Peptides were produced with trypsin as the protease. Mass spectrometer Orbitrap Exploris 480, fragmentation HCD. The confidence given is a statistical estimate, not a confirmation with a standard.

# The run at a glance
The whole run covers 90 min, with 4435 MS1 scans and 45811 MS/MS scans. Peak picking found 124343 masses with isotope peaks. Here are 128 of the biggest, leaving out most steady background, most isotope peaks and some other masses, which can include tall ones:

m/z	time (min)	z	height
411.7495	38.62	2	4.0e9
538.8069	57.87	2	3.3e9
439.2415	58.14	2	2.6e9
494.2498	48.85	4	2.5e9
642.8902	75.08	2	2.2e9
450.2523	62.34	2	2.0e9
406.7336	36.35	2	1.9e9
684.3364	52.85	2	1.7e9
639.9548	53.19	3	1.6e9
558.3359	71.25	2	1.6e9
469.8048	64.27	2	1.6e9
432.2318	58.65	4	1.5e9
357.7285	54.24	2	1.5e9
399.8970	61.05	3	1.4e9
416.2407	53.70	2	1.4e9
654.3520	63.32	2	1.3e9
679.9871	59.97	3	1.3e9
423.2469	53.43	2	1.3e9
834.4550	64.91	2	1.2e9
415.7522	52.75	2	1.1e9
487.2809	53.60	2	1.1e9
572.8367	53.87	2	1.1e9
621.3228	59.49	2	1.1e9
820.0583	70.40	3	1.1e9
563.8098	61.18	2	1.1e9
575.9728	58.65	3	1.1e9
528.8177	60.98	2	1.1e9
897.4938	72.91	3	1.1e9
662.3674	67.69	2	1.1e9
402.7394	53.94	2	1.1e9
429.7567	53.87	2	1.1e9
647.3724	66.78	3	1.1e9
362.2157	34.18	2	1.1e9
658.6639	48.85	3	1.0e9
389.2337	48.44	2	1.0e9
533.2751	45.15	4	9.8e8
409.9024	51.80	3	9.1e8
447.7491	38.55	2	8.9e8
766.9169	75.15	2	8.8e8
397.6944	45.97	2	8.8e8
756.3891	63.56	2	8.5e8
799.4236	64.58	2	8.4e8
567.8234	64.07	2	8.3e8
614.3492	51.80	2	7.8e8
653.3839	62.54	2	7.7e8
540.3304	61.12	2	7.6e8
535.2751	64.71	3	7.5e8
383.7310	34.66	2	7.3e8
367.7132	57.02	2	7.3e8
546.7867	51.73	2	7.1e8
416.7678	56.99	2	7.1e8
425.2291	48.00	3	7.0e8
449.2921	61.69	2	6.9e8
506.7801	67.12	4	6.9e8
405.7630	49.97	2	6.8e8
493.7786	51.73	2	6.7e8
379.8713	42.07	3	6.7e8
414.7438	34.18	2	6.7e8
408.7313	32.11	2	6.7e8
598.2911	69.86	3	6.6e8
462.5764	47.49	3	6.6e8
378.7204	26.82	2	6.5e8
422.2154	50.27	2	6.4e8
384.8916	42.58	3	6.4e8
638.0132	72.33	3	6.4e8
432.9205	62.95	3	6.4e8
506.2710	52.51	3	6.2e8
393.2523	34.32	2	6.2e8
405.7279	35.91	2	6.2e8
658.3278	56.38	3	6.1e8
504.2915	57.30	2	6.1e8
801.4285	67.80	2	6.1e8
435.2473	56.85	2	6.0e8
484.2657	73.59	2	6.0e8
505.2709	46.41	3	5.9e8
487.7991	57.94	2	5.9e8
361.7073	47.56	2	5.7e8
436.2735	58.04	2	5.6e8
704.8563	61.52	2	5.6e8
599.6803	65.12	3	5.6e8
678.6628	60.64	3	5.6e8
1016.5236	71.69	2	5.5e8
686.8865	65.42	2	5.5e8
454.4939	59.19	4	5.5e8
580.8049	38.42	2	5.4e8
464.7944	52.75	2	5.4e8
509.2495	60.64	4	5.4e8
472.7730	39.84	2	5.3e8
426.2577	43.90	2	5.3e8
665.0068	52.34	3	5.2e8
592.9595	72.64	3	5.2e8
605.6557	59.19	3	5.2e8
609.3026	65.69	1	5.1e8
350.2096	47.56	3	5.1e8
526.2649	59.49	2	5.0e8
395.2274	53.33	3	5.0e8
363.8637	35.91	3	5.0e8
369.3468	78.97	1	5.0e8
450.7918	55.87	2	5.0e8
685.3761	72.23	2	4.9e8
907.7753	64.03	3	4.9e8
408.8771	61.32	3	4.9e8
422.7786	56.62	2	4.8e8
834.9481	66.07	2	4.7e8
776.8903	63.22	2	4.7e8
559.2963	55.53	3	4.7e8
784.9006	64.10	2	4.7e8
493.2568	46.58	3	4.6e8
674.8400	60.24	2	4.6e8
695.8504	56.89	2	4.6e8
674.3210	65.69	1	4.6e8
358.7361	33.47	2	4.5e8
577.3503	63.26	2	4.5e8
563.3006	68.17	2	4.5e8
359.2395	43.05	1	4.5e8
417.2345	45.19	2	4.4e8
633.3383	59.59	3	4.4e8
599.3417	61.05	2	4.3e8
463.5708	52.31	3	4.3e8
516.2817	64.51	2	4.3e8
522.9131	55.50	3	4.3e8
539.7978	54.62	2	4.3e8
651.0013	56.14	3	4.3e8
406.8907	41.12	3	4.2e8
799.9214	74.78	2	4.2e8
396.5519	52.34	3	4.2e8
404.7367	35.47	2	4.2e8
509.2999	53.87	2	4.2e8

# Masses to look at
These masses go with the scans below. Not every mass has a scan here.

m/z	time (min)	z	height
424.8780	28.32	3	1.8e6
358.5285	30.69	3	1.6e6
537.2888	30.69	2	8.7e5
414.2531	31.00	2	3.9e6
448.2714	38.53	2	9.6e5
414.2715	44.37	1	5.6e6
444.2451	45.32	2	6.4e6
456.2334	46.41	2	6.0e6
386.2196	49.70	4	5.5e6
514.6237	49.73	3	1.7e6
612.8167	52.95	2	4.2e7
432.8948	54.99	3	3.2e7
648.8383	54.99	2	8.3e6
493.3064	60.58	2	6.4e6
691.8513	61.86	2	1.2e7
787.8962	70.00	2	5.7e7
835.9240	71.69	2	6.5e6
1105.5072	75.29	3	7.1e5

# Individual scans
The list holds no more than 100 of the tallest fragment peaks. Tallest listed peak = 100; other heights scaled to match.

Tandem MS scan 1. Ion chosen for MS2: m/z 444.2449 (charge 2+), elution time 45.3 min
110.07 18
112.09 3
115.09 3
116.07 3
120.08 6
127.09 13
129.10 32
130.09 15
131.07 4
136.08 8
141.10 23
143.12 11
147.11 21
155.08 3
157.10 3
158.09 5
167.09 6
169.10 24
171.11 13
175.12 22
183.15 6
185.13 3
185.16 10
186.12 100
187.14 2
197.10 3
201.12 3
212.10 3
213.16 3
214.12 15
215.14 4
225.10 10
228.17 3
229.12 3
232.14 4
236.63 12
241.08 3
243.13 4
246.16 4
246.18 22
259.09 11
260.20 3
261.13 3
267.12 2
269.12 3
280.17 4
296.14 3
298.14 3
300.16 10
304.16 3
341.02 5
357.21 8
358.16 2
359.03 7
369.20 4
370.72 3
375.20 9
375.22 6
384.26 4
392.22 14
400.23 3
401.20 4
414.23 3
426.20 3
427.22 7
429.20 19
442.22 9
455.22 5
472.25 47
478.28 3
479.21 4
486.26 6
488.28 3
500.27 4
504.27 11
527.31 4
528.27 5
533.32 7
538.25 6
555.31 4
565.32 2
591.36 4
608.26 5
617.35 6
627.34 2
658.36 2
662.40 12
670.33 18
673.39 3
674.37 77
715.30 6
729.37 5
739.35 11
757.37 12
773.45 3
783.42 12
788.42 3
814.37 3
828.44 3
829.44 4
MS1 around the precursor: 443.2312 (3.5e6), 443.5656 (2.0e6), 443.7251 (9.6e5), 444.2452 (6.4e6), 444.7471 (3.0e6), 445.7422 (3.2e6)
Rank 1: NVGLEEVK
Match probability: 99%
Other contenders: n/a
Identified fragments: 147.11 [y1]; 246.18 [y2]; 375.22 [y3]; 504.27 [y4]; 617.35 [y5]; 674.37 [y6]; 773.45 [y7]; 214.12 [b2]; 129.10 [y1-H2O]; 130.09 [y1-NH3]; 228.17 [y2-H2O]; 357.21 [y3-H2O]; 486.26 [y4-H2O]; 186.12 [a2]; 300.16 [int. GLE]; 429.20 [int. GLEE]

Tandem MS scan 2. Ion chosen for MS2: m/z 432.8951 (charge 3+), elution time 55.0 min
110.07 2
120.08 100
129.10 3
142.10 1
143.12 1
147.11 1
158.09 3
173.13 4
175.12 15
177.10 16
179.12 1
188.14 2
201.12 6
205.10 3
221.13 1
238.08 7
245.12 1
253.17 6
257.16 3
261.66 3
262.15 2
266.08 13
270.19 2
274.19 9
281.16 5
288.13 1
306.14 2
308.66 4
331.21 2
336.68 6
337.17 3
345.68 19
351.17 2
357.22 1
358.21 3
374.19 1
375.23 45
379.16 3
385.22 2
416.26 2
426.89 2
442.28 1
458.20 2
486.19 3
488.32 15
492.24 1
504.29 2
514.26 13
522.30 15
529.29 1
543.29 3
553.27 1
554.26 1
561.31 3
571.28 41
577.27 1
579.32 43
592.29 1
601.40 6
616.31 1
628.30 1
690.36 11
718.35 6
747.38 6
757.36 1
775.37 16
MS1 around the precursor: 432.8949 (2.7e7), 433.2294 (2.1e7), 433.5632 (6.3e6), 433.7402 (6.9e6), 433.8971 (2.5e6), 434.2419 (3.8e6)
Rank 1: IREDGFGFTVR
Match probability: 99%
Other contenders: n/a
Identified fragments: 175.12 [y1]; 274.19 [y2]; 375.23 [y3]; 522.30 [y4]; 261.66 [y4++]; 579.32 [y5]; 592.29 [y10++]; 270.19 [b2]; 514.26 [b4]; 571.28 [b5]; 718.35 [b6]; 775.37 [b7]; 158.09 [y1-NH3]; 257.16 [y2-NH3]; 357.22 [y3-H2O]; 358.21 [y3-NH3]; 179.12 [y3-H2O++]; 504.29 [y4-H2O]; 561.31 [y5-H2O]; 281.16 [y5-H2O++]; 253.17 [b2-NH3]; 553.27 [b5-H2O]; 554.26 [b5-NH3]; 351.17 [b6-NH3++]; 757.36 [b7-H2O]; 543.29 [a5]; 690.36 [a6]; 747.38 [a7]; 426.89 [prec-H2O+++]; 173.13 [int. TV-CO]; 177.10 [int. GF-CO]; 201.12 [int. TV]; 205.10 [int. GF]; 288.13 [int. GFT-H2O]; 306.14 [int. GFT]; 458.20 [int. REDG]; 120.08 [imm. F]

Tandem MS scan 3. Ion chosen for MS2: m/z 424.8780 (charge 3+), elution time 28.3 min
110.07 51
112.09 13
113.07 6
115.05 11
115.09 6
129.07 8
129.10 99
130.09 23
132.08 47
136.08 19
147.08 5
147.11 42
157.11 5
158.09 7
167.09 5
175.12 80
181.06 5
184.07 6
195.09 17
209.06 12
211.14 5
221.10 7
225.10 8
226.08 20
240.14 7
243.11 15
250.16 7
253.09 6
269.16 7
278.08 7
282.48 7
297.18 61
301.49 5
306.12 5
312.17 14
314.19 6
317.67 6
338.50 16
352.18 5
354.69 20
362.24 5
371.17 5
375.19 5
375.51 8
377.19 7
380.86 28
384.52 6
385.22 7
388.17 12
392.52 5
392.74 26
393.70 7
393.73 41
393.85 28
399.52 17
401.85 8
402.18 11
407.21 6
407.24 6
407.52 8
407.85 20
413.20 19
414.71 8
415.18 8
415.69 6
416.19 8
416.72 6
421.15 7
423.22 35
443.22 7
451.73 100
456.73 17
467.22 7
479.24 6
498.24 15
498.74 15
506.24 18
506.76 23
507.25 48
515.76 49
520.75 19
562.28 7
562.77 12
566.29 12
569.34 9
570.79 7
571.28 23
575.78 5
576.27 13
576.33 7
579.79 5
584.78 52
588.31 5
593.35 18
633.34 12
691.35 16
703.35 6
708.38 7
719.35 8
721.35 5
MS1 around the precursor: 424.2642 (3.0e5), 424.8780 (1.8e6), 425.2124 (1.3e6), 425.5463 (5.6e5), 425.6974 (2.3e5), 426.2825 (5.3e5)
Rank 1: NQQGHDYVRR
Match probability: 99%
Other contenders: n/a
Identified fragments: 175.12 [y1]; 593.35 [y4]; 297.18 [y4++]; 708.38 [y5]; 354.69 [y5++]; 423.22 [y6++]; 451.73 [y7++]; 301.49 [y7+++]; 515.76 [y8++]; 579.79 [y9++]; 243.11 [b2]; 371.17 [b3]; 157.11 [y1-H2O]; 158.09 [y1-NH3]; 314.19 [y2-NH3]; 576.33 [y4-NH3]; 691.35 [y5-NH3]; 414.71 [y6-NH3++]; 443.22 [y7-NH3++]; 506.76 [y8-H2O++]; 507.25 [y8-NH3++]; 570.79 [y9-H2O++]; 571.28 [y9-NH3++]; 225.10 [b2-H2O]; 226.08 [b2-NH3]; 110.07 [imm. H]; 112.09 [imm. R-NH3]; 136.08 [imm. Y]

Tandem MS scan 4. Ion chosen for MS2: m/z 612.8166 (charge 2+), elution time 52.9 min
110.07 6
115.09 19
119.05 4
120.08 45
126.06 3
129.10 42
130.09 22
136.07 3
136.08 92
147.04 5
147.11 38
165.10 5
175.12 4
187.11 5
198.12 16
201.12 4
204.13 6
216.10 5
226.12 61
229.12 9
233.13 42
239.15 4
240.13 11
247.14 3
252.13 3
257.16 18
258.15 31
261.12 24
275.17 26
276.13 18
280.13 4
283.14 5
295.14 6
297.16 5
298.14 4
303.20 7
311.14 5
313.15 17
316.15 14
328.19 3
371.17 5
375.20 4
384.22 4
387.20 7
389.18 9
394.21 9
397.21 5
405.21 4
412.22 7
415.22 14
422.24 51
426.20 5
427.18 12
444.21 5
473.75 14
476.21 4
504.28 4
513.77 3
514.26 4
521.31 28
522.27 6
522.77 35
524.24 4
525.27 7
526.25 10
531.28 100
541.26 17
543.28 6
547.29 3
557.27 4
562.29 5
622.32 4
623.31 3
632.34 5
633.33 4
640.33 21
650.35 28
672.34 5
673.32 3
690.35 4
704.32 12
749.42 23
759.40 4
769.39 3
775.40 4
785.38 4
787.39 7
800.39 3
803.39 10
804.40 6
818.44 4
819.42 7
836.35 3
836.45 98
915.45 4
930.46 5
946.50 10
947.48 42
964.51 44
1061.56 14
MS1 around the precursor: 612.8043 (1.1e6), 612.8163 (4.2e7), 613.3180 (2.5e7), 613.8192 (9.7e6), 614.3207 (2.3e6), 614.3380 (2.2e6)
Rank 1: YPQSVEVFQK
Match probability: 99%
Other contenders: n/a
Identified fragments: 147.11 [y1]; 275.17 [y2]; 422.24 [y3]; 521.31 [y4]; 650.35 [y5]; 749.42 [y6]; 836.45 [y7]; 964.51 [y8]; 1061.56 [y9]; 531.28 [y9++]; 261.12 [b2]; 389.18 [b3]; 476.21 [b4]; 704.32 [b6]; 803.39 [b7]; 129.10 [y1-H2O]; 130.09 [y1-NH3]; 257.16 [y2-H2O]; 258.15 [y2-NH3]; 405.21 [y3-NH3]; 504.28 [y4-NH3]; 632.34 [y5-H2O]; 633.33 [y5-NH3]; 818.44 [y7-H2O]; 819.42 [y7-NH3]; 946.50 [y8-H2O]; 947.48 [y8-NH3]; 473.75 [y8-H2O++]; 522.77 [y9-NH3++]; 371.17 [b3-H2O]; 557.27 [b5-H2O]; 785.38 [b7-H2O]; 233.13 [a2]; 775.40 [a7]; 187.11 [int. SV]; 198.12 [int. PQ-CO]; 201.12 [int. VE-CO]; 216.10 [int. QS]; 226.12 [int. PQ]; 229.12 [int. VE]; 247.14 [int. VF]; 276.13 [int. FQ]; 295.14 [int. PQS-H2O]; 298.14 [int. SVE-H2O]; 313.15 [int. PQS]; 316.15 [int. SVE]; 328.19 [int. VEV]; 375.20 [int. VFQ]; 412.22 [int. PQSV]; 415.22 [int. SVEV]; 444.21 [int. QSVE]; 541.26 [int. PQSVE]; 640.33 [int. PQSVEV]; 120.08 [imm. F]; 136.08 [imm. Y]

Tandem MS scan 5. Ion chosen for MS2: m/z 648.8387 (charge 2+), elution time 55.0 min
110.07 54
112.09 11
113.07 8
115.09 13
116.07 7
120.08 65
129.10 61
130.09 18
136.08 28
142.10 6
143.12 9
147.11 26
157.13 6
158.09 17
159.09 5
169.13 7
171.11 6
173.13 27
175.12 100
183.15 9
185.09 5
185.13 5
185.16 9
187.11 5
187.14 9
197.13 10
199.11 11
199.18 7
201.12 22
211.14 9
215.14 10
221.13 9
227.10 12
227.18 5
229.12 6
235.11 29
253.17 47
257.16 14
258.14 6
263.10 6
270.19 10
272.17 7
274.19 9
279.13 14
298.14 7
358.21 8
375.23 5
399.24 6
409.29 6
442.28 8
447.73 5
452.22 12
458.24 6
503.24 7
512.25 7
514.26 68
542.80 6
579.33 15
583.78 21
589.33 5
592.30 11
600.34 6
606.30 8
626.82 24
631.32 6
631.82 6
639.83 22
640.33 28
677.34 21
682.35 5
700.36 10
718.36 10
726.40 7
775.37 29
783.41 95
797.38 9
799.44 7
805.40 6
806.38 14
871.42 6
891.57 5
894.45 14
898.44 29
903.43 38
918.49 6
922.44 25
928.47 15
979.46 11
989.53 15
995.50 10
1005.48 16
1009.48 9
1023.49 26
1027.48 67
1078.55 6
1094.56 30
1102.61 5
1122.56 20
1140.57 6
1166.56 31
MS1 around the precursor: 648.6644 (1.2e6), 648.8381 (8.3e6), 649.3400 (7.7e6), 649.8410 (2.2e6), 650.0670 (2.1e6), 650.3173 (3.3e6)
Same neutral mass as scan 2, in a different charge state and at about the same time. Shared peaks include scan 2's b4, b6, b7, y1, y2, y3, y5 and y10++.
Rank 1: IREDGFGFTVR
Match probability: 99%
Other contenders: n/a
Identified fragments: 175.12 [y1]; 274.19 [y2]; 375.23 [y3]; 579.33 [y5]; 726.40 [y6]; 783.41 [y7]; 898.44 [y8]; 1027.48 [y9]; 592.30 [y10++]; 270.19 [b2]; 399.24 [b3]; 514.26 [b4]; 718.36 [b6]; 775.37 [b7]; 922.44 [b8]; 1023.49 [b9]; 512.25 [b9++]; 1122.56 [b10]; 158.09 [y1-NH3]; 257.16 [y2-NH3]; 358.21 [y3-NH3]; 1009.48 [y9-H2O]; 1166.56 [y10-NH3]; 583.78 [y10-NH3++]; 253.17 [b2-NH3]; 1005.48 [b9-H2O]; 503.24 [b9-H2O++]; 894.45 [a8]; 995.50 [a9]; 1094.56 [a10]; 639.83 [prec-H2O++]; 640.33 [prec-NH3++]; 173.13 [int. TV-CO]; 201.12 [int. TV]; 112.09 [imm. R-NH3]; 120.08 [imm. F]

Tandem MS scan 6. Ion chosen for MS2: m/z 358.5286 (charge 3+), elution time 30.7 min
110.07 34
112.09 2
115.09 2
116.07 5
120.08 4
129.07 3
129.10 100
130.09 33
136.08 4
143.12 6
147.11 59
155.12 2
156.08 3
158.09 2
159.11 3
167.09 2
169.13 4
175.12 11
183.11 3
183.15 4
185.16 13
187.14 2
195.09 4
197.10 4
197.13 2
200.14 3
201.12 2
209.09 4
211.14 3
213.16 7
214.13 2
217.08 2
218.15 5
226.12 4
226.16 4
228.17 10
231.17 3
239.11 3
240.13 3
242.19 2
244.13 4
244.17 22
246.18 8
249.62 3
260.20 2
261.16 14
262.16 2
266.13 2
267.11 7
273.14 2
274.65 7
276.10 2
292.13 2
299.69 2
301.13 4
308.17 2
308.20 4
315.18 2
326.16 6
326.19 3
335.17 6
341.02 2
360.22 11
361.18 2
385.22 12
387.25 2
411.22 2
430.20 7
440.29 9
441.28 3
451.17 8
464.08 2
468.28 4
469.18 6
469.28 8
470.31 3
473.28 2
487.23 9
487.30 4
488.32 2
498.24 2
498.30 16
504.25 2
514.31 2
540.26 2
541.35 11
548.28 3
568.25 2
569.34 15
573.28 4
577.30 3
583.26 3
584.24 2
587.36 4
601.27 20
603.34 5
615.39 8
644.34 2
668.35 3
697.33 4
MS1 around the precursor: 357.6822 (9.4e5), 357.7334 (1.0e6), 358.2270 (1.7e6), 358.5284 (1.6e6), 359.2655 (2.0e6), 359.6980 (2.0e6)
Rank 1: GRTDGNIVNK
Match probability: 99%
Other contenders: n/a
Identified fragments: 147.11 [y1]; 261.16 [y2]; 360.22 [y3]; 587.36 [y5]; 214.13 [b2]; 315.18 [b3]; 158.09 [b3++]; 430.20 [b4]; 487.23 [b5]; 601.27 [b6]; 129.10 [y1-H2O]; 130.09 [y1-NH3]; 244.13 [y2-NH3]; 197.10 [b2-NH3]; 583.26 [b6-H2O]; 584.24 [b6-NH3]; 292.13 [b6-H2O++]; 697.33 [b7-NH3]; 573.28 [a6]; 112.09 [imm. R-NH3]

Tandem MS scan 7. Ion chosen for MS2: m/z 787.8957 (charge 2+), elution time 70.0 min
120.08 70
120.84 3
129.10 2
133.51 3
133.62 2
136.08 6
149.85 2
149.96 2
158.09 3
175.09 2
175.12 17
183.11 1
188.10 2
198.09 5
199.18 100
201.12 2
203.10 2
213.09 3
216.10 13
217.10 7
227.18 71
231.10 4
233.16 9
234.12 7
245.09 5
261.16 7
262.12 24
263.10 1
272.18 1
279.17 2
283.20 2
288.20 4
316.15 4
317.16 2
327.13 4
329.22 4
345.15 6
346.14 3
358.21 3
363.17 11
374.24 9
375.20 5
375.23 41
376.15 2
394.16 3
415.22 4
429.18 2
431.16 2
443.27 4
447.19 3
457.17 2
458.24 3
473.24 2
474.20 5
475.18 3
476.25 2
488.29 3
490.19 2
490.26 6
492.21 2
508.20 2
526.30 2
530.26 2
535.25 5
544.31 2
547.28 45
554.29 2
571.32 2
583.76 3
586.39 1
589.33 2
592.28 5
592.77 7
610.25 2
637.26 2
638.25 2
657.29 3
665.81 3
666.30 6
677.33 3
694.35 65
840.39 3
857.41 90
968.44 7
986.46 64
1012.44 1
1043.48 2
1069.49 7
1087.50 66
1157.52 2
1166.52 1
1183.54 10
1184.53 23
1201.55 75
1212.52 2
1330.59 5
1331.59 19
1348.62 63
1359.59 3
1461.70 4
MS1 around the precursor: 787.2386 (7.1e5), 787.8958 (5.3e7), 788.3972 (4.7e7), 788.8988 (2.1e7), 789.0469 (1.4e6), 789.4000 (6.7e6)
Rank 1: LLFNTEYFGDSLR
Match probability: 99%
Other contenders: n/a
Identified fragments: 175.12 [y1]; 288.20 [y2]; 375.23 [y3]; 490.26 [y4]; 547.28 [y5]; 694.35 [y6]; 857.41 [y7]; 986.46 [y8]; 1087.50 [y9]; 1201.55 [y10]; 1348.62 [y11]; 1461.70 [y12]; 227.18 [b2]; 374.24 [b3]; 488.29 [b4]; 589.33 [b5]; 158.09 [y1-NH3]; 358.21 [y3-NH3]; 473.24 [y4-NH3]; 530.26 [y5-NH3]; 677.33 [y6-NH3]; 840.39 [y7-NH3]; 968.44 [y8-H2O]; 1069.49 [y9-H2O]; 535.25 [y9-H2O++]; 1184.53 [y10-NH3]; 592.28 [y10-H2O++]; 592.77 [y10-NH3++]; 1330.59 [y11-H2O]; 1331.59 [y11-NH3]; 665.81 [y11-H2O++]; 666.30 [y11-NH3++]; 571.32 [b5-H2O]; 1183.54 [b10-NH3]; 199.18 [a2]; 183.11 [int. SL-H2O]; 188.10 [int. NT-CO]; 198.09 [int. NT-H2O]; 201.12 [int. SL]; 203.10 [int. TE-CO]; 213.09 [int. TE-H2O]; 216.10 [int. NT]; 231.10 [int. TE]; 233.16 [int. LF-CO]; 234.12 [int. FN-CO]; 261.16 [int. LF]; 262.12 [int. FN]; 316.15 [int. DSL]; 345.15 [int. FNT-H2O]; 363.17 [int. FNT]; 375.20 [int. LFN]; 376.15 [int. TEY-H2O]; 394.16 [int. TEY]; 476.25 [int. LFNT]; 492.21 [int. FNTE]; 508.20 [int. NTEY]; 120.08 [imm. F]; 136.08 [imm. Y]

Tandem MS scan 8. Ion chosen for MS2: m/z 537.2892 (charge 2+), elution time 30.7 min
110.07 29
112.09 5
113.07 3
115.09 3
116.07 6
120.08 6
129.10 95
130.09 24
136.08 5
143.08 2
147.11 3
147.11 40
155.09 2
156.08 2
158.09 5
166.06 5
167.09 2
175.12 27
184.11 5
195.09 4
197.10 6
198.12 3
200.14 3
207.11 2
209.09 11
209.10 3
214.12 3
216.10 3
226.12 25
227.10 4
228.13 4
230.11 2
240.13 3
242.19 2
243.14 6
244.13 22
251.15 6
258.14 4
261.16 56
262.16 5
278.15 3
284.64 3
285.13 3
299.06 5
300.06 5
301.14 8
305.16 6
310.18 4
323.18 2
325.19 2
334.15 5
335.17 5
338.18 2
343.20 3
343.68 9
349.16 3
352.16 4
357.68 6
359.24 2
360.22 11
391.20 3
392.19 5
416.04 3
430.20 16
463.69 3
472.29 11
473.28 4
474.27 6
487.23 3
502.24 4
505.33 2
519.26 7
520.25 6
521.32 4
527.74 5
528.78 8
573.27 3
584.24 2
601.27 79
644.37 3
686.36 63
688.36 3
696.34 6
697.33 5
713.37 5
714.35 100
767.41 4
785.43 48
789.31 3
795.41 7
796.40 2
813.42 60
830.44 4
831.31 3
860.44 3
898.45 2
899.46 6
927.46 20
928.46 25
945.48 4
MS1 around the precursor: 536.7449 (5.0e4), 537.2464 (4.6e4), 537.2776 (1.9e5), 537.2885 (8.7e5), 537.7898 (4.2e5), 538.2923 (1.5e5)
Same neutral mass as scan 6, in a different charge state and at about the same time. The peaks in common include scan 6's b4, b5, b6, y1, y2 and y3.
Rank 1: GRTDGNIVNK
Match probability: 99%
Other contenders: n/a
Identified fragments: 147.11 [y1]; 261.16 [y2]; 360.22 [y3]; 644.37 [y6]; 860.44 [y8]; 430.20 [b4]; 487.23 [b5]; 601.27 [b6]; 301.14 [b6++]; 714.35 [b7]; 357.68 [b7++]; 813.42 [b8]; 927.46 [b9]; 129.10 [y1-H2O]; 130.09 [y1-NH3]; 243.14 [y2-H2O]; 244.13 [y2-NH3]; 343.20 [y3-NH3]; 197.10 [b2-NH3]; 584.24 [b6-NH3]; 696.34 [b7-H2O]; 697.33 [b7-NH3]; 349.16 [b7-NH3++]; 795.41 [b8-H2O]; 796.40 [b8-NH3]; 573.27 [a6]; 686.36 [a7]; 785.43 [a8]; 528.78 [prec-NH3++]; 200.14 [int. NI-CO]; 214.12 [int. VN]; 228.13 [int. NI]; 112.09 [imm. R-NH3]

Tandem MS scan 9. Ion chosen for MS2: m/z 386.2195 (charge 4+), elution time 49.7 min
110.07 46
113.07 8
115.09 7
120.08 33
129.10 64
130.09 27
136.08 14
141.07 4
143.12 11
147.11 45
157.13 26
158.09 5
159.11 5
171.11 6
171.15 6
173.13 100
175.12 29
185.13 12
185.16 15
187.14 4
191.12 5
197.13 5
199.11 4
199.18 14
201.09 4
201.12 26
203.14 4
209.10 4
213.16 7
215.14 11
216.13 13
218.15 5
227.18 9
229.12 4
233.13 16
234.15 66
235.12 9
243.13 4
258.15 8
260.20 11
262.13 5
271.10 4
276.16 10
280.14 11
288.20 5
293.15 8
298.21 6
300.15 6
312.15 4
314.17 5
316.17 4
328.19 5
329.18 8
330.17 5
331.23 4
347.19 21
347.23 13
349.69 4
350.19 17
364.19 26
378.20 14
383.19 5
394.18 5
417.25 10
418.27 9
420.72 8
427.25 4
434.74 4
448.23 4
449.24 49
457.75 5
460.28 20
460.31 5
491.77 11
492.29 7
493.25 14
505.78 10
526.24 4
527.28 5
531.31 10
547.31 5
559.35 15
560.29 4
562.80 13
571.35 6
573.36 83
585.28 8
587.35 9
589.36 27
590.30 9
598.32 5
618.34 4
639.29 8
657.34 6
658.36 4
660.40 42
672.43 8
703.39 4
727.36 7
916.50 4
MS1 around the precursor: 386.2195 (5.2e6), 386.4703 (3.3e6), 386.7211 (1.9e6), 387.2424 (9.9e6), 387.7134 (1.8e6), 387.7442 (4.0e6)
Rank 1: AAHGGVPHLGINAISK
Match probability: 99%
Other contenders: n/a
Identified fragments: 147.11 [y1]; 234.15 [y2]; 347.23 [y3]; 418.27 [y4]; 280.14 [b3]; 394.18 [b5]; 493.25 [b6]; 590.30 [b7]; 727.36 [b8]; 364.19 [b8++]; 449.24 [b10++]; 505.78 [b11++]; 562.80 [b12++]; 598.32 [b13++]; 129.10 [y1-H2O]; 130.09 [y1-NH3]; 216.13 [y2-H2O]; 201.12 [y4-NH3++]; 258.15 [y5-NH3++]; 262.13 [b3-H2O]; 115.09 [a2]; 110.07 [imm. H]

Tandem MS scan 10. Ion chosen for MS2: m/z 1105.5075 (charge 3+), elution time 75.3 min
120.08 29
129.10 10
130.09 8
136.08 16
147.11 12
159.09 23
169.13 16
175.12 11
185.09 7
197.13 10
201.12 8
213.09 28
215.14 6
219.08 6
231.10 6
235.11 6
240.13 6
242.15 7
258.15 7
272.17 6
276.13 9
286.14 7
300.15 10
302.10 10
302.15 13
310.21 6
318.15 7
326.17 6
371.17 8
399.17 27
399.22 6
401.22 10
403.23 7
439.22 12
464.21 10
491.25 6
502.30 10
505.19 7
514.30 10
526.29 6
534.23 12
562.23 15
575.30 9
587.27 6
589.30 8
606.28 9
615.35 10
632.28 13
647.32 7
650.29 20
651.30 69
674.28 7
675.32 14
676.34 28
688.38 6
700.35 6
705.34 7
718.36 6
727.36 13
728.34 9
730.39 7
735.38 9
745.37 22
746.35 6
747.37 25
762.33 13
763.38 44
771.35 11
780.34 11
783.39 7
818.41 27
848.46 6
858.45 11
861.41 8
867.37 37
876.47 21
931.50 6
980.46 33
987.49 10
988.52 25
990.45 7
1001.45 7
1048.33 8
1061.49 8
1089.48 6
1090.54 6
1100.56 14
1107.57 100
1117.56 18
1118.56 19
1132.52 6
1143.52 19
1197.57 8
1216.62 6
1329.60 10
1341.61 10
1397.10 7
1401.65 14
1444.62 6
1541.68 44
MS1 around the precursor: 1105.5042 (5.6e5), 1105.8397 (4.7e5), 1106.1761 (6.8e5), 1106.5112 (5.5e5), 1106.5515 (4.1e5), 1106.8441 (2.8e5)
Rank 1: GFPVLTDQELGEDMQIPDWYLSEPDYEK
Match probability: 99%
Other contenders: n/a
Identified fragments: 147.11 [y1]; 439.22 [y3]; 651.30 [y5]; 780.34 [y6]; 867.37 [y7]; 980.46 [y8]; 1143.52 [y9]; 1329.60 [y10]; 1444.62 [y11]; 1541.68 [y12]; 771.35 [y12++]; 302.15 [b3]; 401.22 [b4]; 514.30 [b5]; 615.35 [b6]; 987.49 [b9]; 1100.56 [b10]; 1401.65 [b13]; 129.10 [y1-H2O]; 130.09 [y1-NH3]; 258.15 [y2-H2O]; 762.33 [y6-H2O]; 300.15 [int. ELG]; 302.10 [int. GED]; 310.21 [int. PVL]; 326.17 [int. IPD]; 399.17 [int. PDW]; 505.19 [int. EPDY]; 526.29 [int. PVLTD]; 562.23 [int. PDWY]; 120.08 [imm. F]; 136.08 [imm. Y]; 159.09 [imm. W]

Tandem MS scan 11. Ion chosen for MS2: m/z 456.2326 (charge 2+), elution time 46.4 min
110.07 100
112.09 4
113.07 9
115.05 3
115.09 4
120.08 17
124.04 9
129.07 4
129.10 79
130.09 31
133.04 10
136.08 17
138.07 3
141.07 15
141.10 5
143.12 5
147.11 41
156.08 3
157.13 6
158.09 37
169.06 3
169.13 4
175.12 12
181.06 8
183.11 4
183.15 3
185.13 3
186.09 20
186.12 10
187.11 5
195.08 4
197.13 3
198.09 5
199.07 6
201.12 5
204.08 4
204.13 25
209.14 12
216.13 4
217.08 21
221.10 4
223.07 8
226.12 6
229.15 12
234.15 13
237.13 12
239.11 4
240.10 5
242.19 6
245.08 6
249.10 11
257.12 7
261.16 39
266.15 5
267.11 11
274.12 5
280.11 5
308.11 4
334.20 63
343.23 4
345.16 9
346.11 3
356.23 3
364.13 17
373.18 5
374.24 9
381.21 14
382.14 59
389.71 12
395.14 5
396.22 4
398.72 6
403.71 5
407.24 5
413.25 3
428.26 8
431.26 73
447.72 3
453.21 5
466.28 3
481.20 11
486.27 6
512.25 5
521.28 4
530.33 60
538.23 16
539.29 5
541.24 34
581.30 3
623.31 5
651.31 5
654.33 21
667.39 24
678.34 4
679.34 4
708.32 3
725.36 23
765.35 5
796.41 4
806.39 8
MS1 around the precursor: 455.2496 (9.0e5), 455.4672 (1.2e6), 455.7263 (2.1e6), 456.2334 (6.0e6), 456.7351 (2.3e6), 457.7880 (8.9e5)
Rank 1: DEHVGLGGK
Match probability: 99%
Other contenders: n/a
Identified fragments: 147.11 [y1]; 204.13 [y2]; 261.16 [y3]; 374.24 [y4]; 431.26 [y5]; 216.13 [y5++]; 530.33 [y6]; 667.39 [y7]; 334.20 [y7++]; 398.72 [y8++]; 245.08 [b2]; 382.14 [b3]; 481.20 [b4]; 538.23 [b5]; 651.31 [b6]; 708.32 [b7]; 765.35 [b8]; 129.10 [y1-H2O]; 130.09 [y1-NH3]; 186.12 [y2-H2O]; 187.11 [y2-NH3]; 356.23 [y4-H2O]; 389.71 [y8-H2O++]; 364.13 [b3-H2O]; 217.08 [a2]; 453.21 [a4]; 623.31 [a6]; 447.72 [prec-NH3++]; 115.05 [int. GG]; 209.14 [int. HV-CO]; 237.13 [int. HV]; 239.11 [int. EH-CO]; 249.10 [int. EH-H2O]; 267.11 [int. EH]; 407.24 [int. HVGL]; 110.07 [imm. H]

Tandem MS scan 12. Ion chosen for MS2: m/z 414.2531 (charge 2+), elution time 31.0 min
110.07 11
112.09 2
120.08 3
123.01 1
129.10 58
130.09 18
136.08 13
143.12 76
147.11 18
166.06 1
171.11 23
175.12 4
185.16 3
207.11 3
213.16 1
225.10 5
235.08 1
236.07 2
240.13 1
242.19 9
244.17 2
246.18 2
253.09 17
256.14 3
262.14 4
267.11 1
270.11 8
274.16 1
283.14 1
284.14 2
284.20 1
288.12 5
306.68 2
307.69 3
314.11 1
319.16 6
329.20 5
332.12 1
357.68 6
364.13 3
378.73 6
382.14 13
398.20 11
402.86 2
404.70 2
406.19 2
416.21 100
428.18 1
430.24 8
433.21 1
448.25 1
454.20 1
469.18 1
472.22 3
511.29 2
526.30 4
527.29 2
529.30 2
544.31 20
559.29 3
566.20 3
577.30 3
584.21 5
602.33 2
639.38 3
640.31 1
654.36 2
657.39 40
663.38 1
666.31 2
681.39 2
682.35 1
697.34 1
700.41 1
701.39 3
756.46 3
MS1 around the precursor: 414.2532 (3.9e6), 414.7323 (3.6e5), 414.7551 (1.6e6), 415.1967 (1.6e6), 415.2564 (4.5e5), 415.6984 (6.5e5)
Rank 1: AVLKPGDK
Match probability: 99%
Other contenders: n/a
Identified fragments: 147.11 [y1]; 262.14 [y2]; 319.16 [y3]; 416.21 [y4]; 544.31 [y5]; 657.39 [y6]; 329.20 [y6++]; 756.46 [y7]; 378.73 [y7++]; 171.11 [b2]; 284.20 [b3]; 681.39 [b7]; 129.10 [y1-H2O]; 130.09 [y1-NH3]; 398.20 [y4-H2O]; 526.30 [y5-H2O]; 639.38 [y6-H2O]; 663.38 [b7-H2O]; 143.12 [a2]; 185.16 [int. VL-CO]; 213.16 [int. VL]; 242.19 [int. LK]; 270.11 [int. PGD]

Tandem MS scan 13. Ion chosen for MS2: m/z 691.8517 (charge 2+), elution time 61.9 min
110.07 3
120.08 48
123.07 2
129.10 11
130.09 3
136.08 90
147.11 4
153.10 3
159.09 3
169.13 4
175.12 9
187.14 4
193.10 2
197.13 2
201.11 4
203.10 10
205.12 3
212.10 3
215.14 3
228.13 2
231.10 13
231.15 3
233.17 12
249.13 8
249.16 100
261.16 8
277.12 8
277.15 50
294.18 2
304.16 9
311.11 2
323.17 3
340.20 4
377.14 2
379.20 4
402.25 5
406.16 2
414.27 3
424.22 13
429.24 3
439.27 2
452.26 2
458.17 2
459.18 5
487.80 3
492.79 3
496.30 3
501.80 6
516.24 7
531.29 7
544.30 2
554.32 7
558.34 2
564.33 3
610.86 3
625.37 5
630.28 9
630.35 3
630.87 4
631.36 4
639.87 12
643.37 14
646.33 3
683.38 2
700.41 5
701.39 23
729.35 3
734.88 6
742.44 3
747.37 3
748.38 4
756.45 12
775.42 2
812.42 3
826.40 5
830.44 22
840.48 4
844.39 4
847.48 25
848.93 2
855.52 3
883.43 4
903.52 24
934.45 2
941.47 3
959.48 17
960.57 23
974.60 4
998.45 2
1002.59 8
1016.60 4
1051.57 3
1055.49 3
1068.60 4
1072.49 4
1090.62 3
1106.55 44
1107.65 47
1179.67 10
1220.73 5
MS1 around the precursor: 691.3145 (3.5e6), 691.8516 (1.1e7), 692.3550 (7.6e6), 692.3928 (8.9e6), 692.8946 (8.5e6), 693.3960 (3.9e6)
Rank 1: YIFEEGIENIR
Match probability: 99%
Other contenders: n/a
Identified fragments: 175.12 [y1]; 402.25 [y3]; 531.29 [y4]; 701.39 [y6]; 830.44 [y7]; 959.48 [y8]; 1106.55 [y9]; 277.15 [b2]; 424.22 [b3]; 683.38 [y6-H2O]; 941.47 [y8-H2O]; 249.16 [a2]; 228.13 [int. NI]; 233.17 [int. IF-CO]; 249.13 [int. FE-CO]; 261.16 [int. IF]; 277.12 [int. FE]; 406.16 [int. FEE]; 120.08 [imm. F]; 136.08 [imm. Y]

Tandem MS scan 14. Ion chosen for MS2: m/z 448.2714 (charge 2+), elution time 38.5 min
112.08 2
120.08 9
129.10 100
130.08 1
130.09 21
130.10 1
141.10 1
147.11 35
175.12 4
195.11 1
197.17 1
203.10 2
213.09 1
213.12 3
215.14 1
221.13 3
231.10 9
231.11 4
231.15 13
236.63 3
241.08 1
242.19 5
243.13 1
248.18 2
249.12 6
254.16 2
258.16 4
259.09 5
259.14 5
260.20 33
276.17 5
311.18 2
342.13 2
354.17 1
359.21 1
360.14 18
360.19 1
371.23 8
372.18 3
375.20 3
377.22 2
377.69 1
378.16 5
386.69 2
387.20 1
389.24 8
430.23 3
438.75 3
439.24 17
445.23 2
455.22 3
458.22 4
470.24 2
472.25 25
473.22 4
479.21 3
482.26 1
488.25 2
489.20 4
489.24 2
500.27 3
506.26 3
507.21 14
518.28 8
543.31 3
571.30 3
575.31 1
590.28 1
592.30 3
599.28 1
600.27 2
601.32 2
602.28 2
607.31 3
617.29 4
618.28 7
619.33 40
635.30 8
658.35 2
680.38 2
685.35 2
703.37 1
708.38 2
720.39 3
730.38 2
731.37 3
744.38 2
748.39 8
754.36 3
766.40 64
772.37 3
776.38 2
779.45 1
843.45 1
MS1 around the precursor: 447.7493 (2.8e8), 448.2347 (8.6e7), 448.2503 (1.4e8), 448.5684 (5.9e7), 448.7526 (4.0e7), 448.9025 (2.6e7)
Rank 1: none found
Seems to contain ions of: KFTEELK, charge 2, m/z 447.75; its peaks: 147.11 [y1]; 260.20 [y2]; 276.17 [b2]; 377.22 [b3]; 389.24 [y3]; 506.26 [b4]; 518.28 [y4]; 619.33 [y5]; 635.30 [b5]; 748.39 [b6]; 766.40 [y6]

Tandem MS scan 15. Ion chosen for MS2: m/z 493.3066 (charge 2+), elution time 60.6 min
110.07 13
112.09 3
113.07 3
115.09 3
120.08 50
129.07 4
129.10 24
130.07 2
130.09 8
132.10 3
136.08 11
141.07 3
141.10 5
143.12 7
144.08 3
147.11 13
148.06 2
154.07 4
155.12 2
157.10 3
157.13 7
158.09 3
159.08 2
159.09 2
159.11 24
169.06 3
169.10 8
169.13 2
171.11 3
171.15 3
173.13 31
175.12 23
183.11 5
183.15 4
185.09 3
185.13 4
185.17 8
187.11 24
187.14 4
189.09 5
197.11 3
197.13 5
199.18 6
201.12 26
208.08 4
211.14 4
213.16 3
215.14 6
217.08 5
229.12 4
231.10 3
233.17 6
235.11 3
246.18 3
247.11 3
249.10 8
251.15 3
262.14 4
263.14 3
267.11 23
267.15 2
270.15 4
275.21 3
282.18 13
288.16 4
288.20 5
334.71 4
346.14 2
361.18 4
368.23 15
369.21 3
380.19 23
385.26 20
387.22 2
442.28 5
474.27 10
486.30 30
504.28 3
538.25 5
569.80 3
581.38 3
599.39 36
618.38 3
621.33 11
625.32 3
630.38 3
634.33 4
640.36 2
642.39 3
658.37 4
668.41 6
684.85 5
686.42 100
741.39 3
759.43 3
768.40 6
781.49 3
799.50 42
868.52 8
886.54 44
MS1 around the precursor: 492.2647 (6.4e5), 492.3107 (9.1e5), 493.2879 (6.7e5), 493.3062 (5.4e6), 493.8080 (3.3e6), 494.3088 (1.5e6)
Rank 1: VSLSLTPLR
Match probability: 99%
Other contenders: n/a
Identified fragments: 175.12 [y1]; 288.20 [y2]; 385.26 [y3]; 486.30 [y4]; 599.39 [y5]; 686.42 [y6]; 799.50 [y7]; 886.54 [y8]; 187.11 [b2]; 387.22 [b4]; 158.09 [y1-NH3]; 368.23 [y3-NH3]; 581.38 [y5-H2O]; 668.41 [y6-H2O]; 334.71 [y6-H2O++]; 781.49 [y7-H2O]; 868.52 [y8-H2O]; 169.10 [b2-H2O]; 282.18 [b3-H2O]; 369.21 [b4-H2O]; 159.11 [a2]; 173.13 [int. SL-CO]; 183.11 [int. SL-H2O]; 183.15 [int. PL-CO]; 187.14 [int. LT-CO]; 197.13 [int. LT-H2O]; 201.12 [int. SL]; 211.14 [int. PL]; 215.14 [int. LT]; 270.15 [int. SLS-H2O]; 288.16 [int. SLS]; 112.09 [imm. R-NH3]

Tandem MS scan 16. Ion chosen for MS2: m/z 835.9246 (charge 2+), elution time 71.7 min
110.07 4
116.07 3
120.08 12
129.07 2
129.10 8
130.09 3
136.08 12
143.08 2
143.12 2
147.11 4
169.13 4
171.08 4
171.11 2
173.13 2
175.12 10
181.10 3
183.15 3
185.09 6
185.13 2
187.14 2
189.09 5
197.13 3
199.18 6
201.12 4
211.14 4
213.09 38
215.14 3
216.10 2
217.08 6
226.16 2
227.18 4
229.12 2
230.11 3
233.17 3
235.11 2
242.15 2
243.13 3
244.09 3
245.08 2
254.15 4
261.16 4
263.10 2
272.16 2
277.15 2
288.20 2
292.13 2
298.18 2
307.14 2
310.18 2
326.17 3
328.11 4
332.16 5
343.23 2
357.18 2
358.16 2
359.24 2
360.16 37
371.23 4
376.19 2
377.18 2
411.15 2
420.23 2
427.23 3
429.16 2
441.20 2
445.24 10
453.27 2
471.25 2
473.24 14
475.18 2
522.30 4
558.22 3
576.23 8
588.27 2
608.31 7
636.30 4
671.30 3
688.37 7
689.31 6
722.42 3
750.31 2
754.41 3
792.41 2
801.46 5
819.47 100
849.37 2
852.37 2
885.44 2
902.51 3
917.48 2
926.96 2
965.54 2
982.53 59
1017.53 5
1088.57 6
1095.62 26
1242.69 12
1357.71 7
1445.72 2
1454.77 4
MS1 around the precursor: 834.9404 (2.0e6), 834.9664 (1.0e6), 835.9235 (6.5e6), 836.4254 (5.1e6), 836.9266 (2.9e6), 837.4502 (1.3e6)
Rank 1: TDPDFLYPSIYALR
Match probability: 99%
Other contenders: n/a
Identified fragments: 175.12 [y1]; 288.20 [y2]; 359.24 [y3]; 522.30 [y4]; 722.42 [y6]; 819.47 [y7]; 982.53 [y8]; 1095.62 [y9]; 1242.69 [y10]; 1357.71 [y11]; 1454.77 [y12]; 217.08 [b2]; 429.16 [b4]; 576.23 [b5]; 689.31 [b6]; 852.37 [b7]; 801.46 [y7-H2O]; 411.15 [b4-H2O]; 558.22 [b5-H2O]; 671.30 [b6-H2O]; 189.09 [a2]; 173.13 [int. SI-CO]; 185.09 [int. PS]; 185.13 [int. AL]; 201.12 [int. SI]; 213.09 [int. DP]; 233.17 [int. FL-CO]; 235.11 [int. YA]; 261.16 [int. FL]; 263.10 [int. DF]; 277.15 [int. LY]; 298.18 [int. PSI]; 328.11 [int. DPD]; 360.16 [int. PDF]; 376.19 [int. DFL]; 473.24 [int. PDFL]; 475.18 [int. DPDF]; 636.30 [int. PDFLY]; 120.08 [imm. F]; 136.08 [imm. Y]

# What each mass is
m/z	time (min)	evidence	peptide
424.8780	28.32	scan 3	NQQGHDYVRR
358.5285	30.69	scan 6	GRTDGNIVNK
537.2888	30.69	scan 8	GRTDGNIVNK
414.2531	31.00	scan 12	AVLKPGDK
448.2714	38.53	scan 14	not assigned
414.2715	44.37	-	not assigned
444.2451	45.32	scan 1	NVGLEEVK
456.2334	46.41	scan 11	DEHVGLGGK
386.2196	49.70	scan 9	AAHGGVPHLGINAISK
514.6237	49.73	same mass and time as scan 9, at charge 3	AAHGGVPHLGINAISK
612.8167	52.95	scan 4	YPQSVEVFQK
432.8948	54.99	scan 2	IREDGFGFTVR
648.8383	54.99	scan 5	IREDGFGFTVR
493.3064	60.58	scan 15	VSLSLTPLR
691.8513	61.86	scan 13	YIFEEGIENIR
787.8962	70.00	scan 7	LLFNTEYFGDSLR
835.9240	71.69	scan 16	TDPDFLYPSIYALR
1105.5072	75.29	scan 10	GFPVLTDQELGEDMQIPDWYLSEPDYEK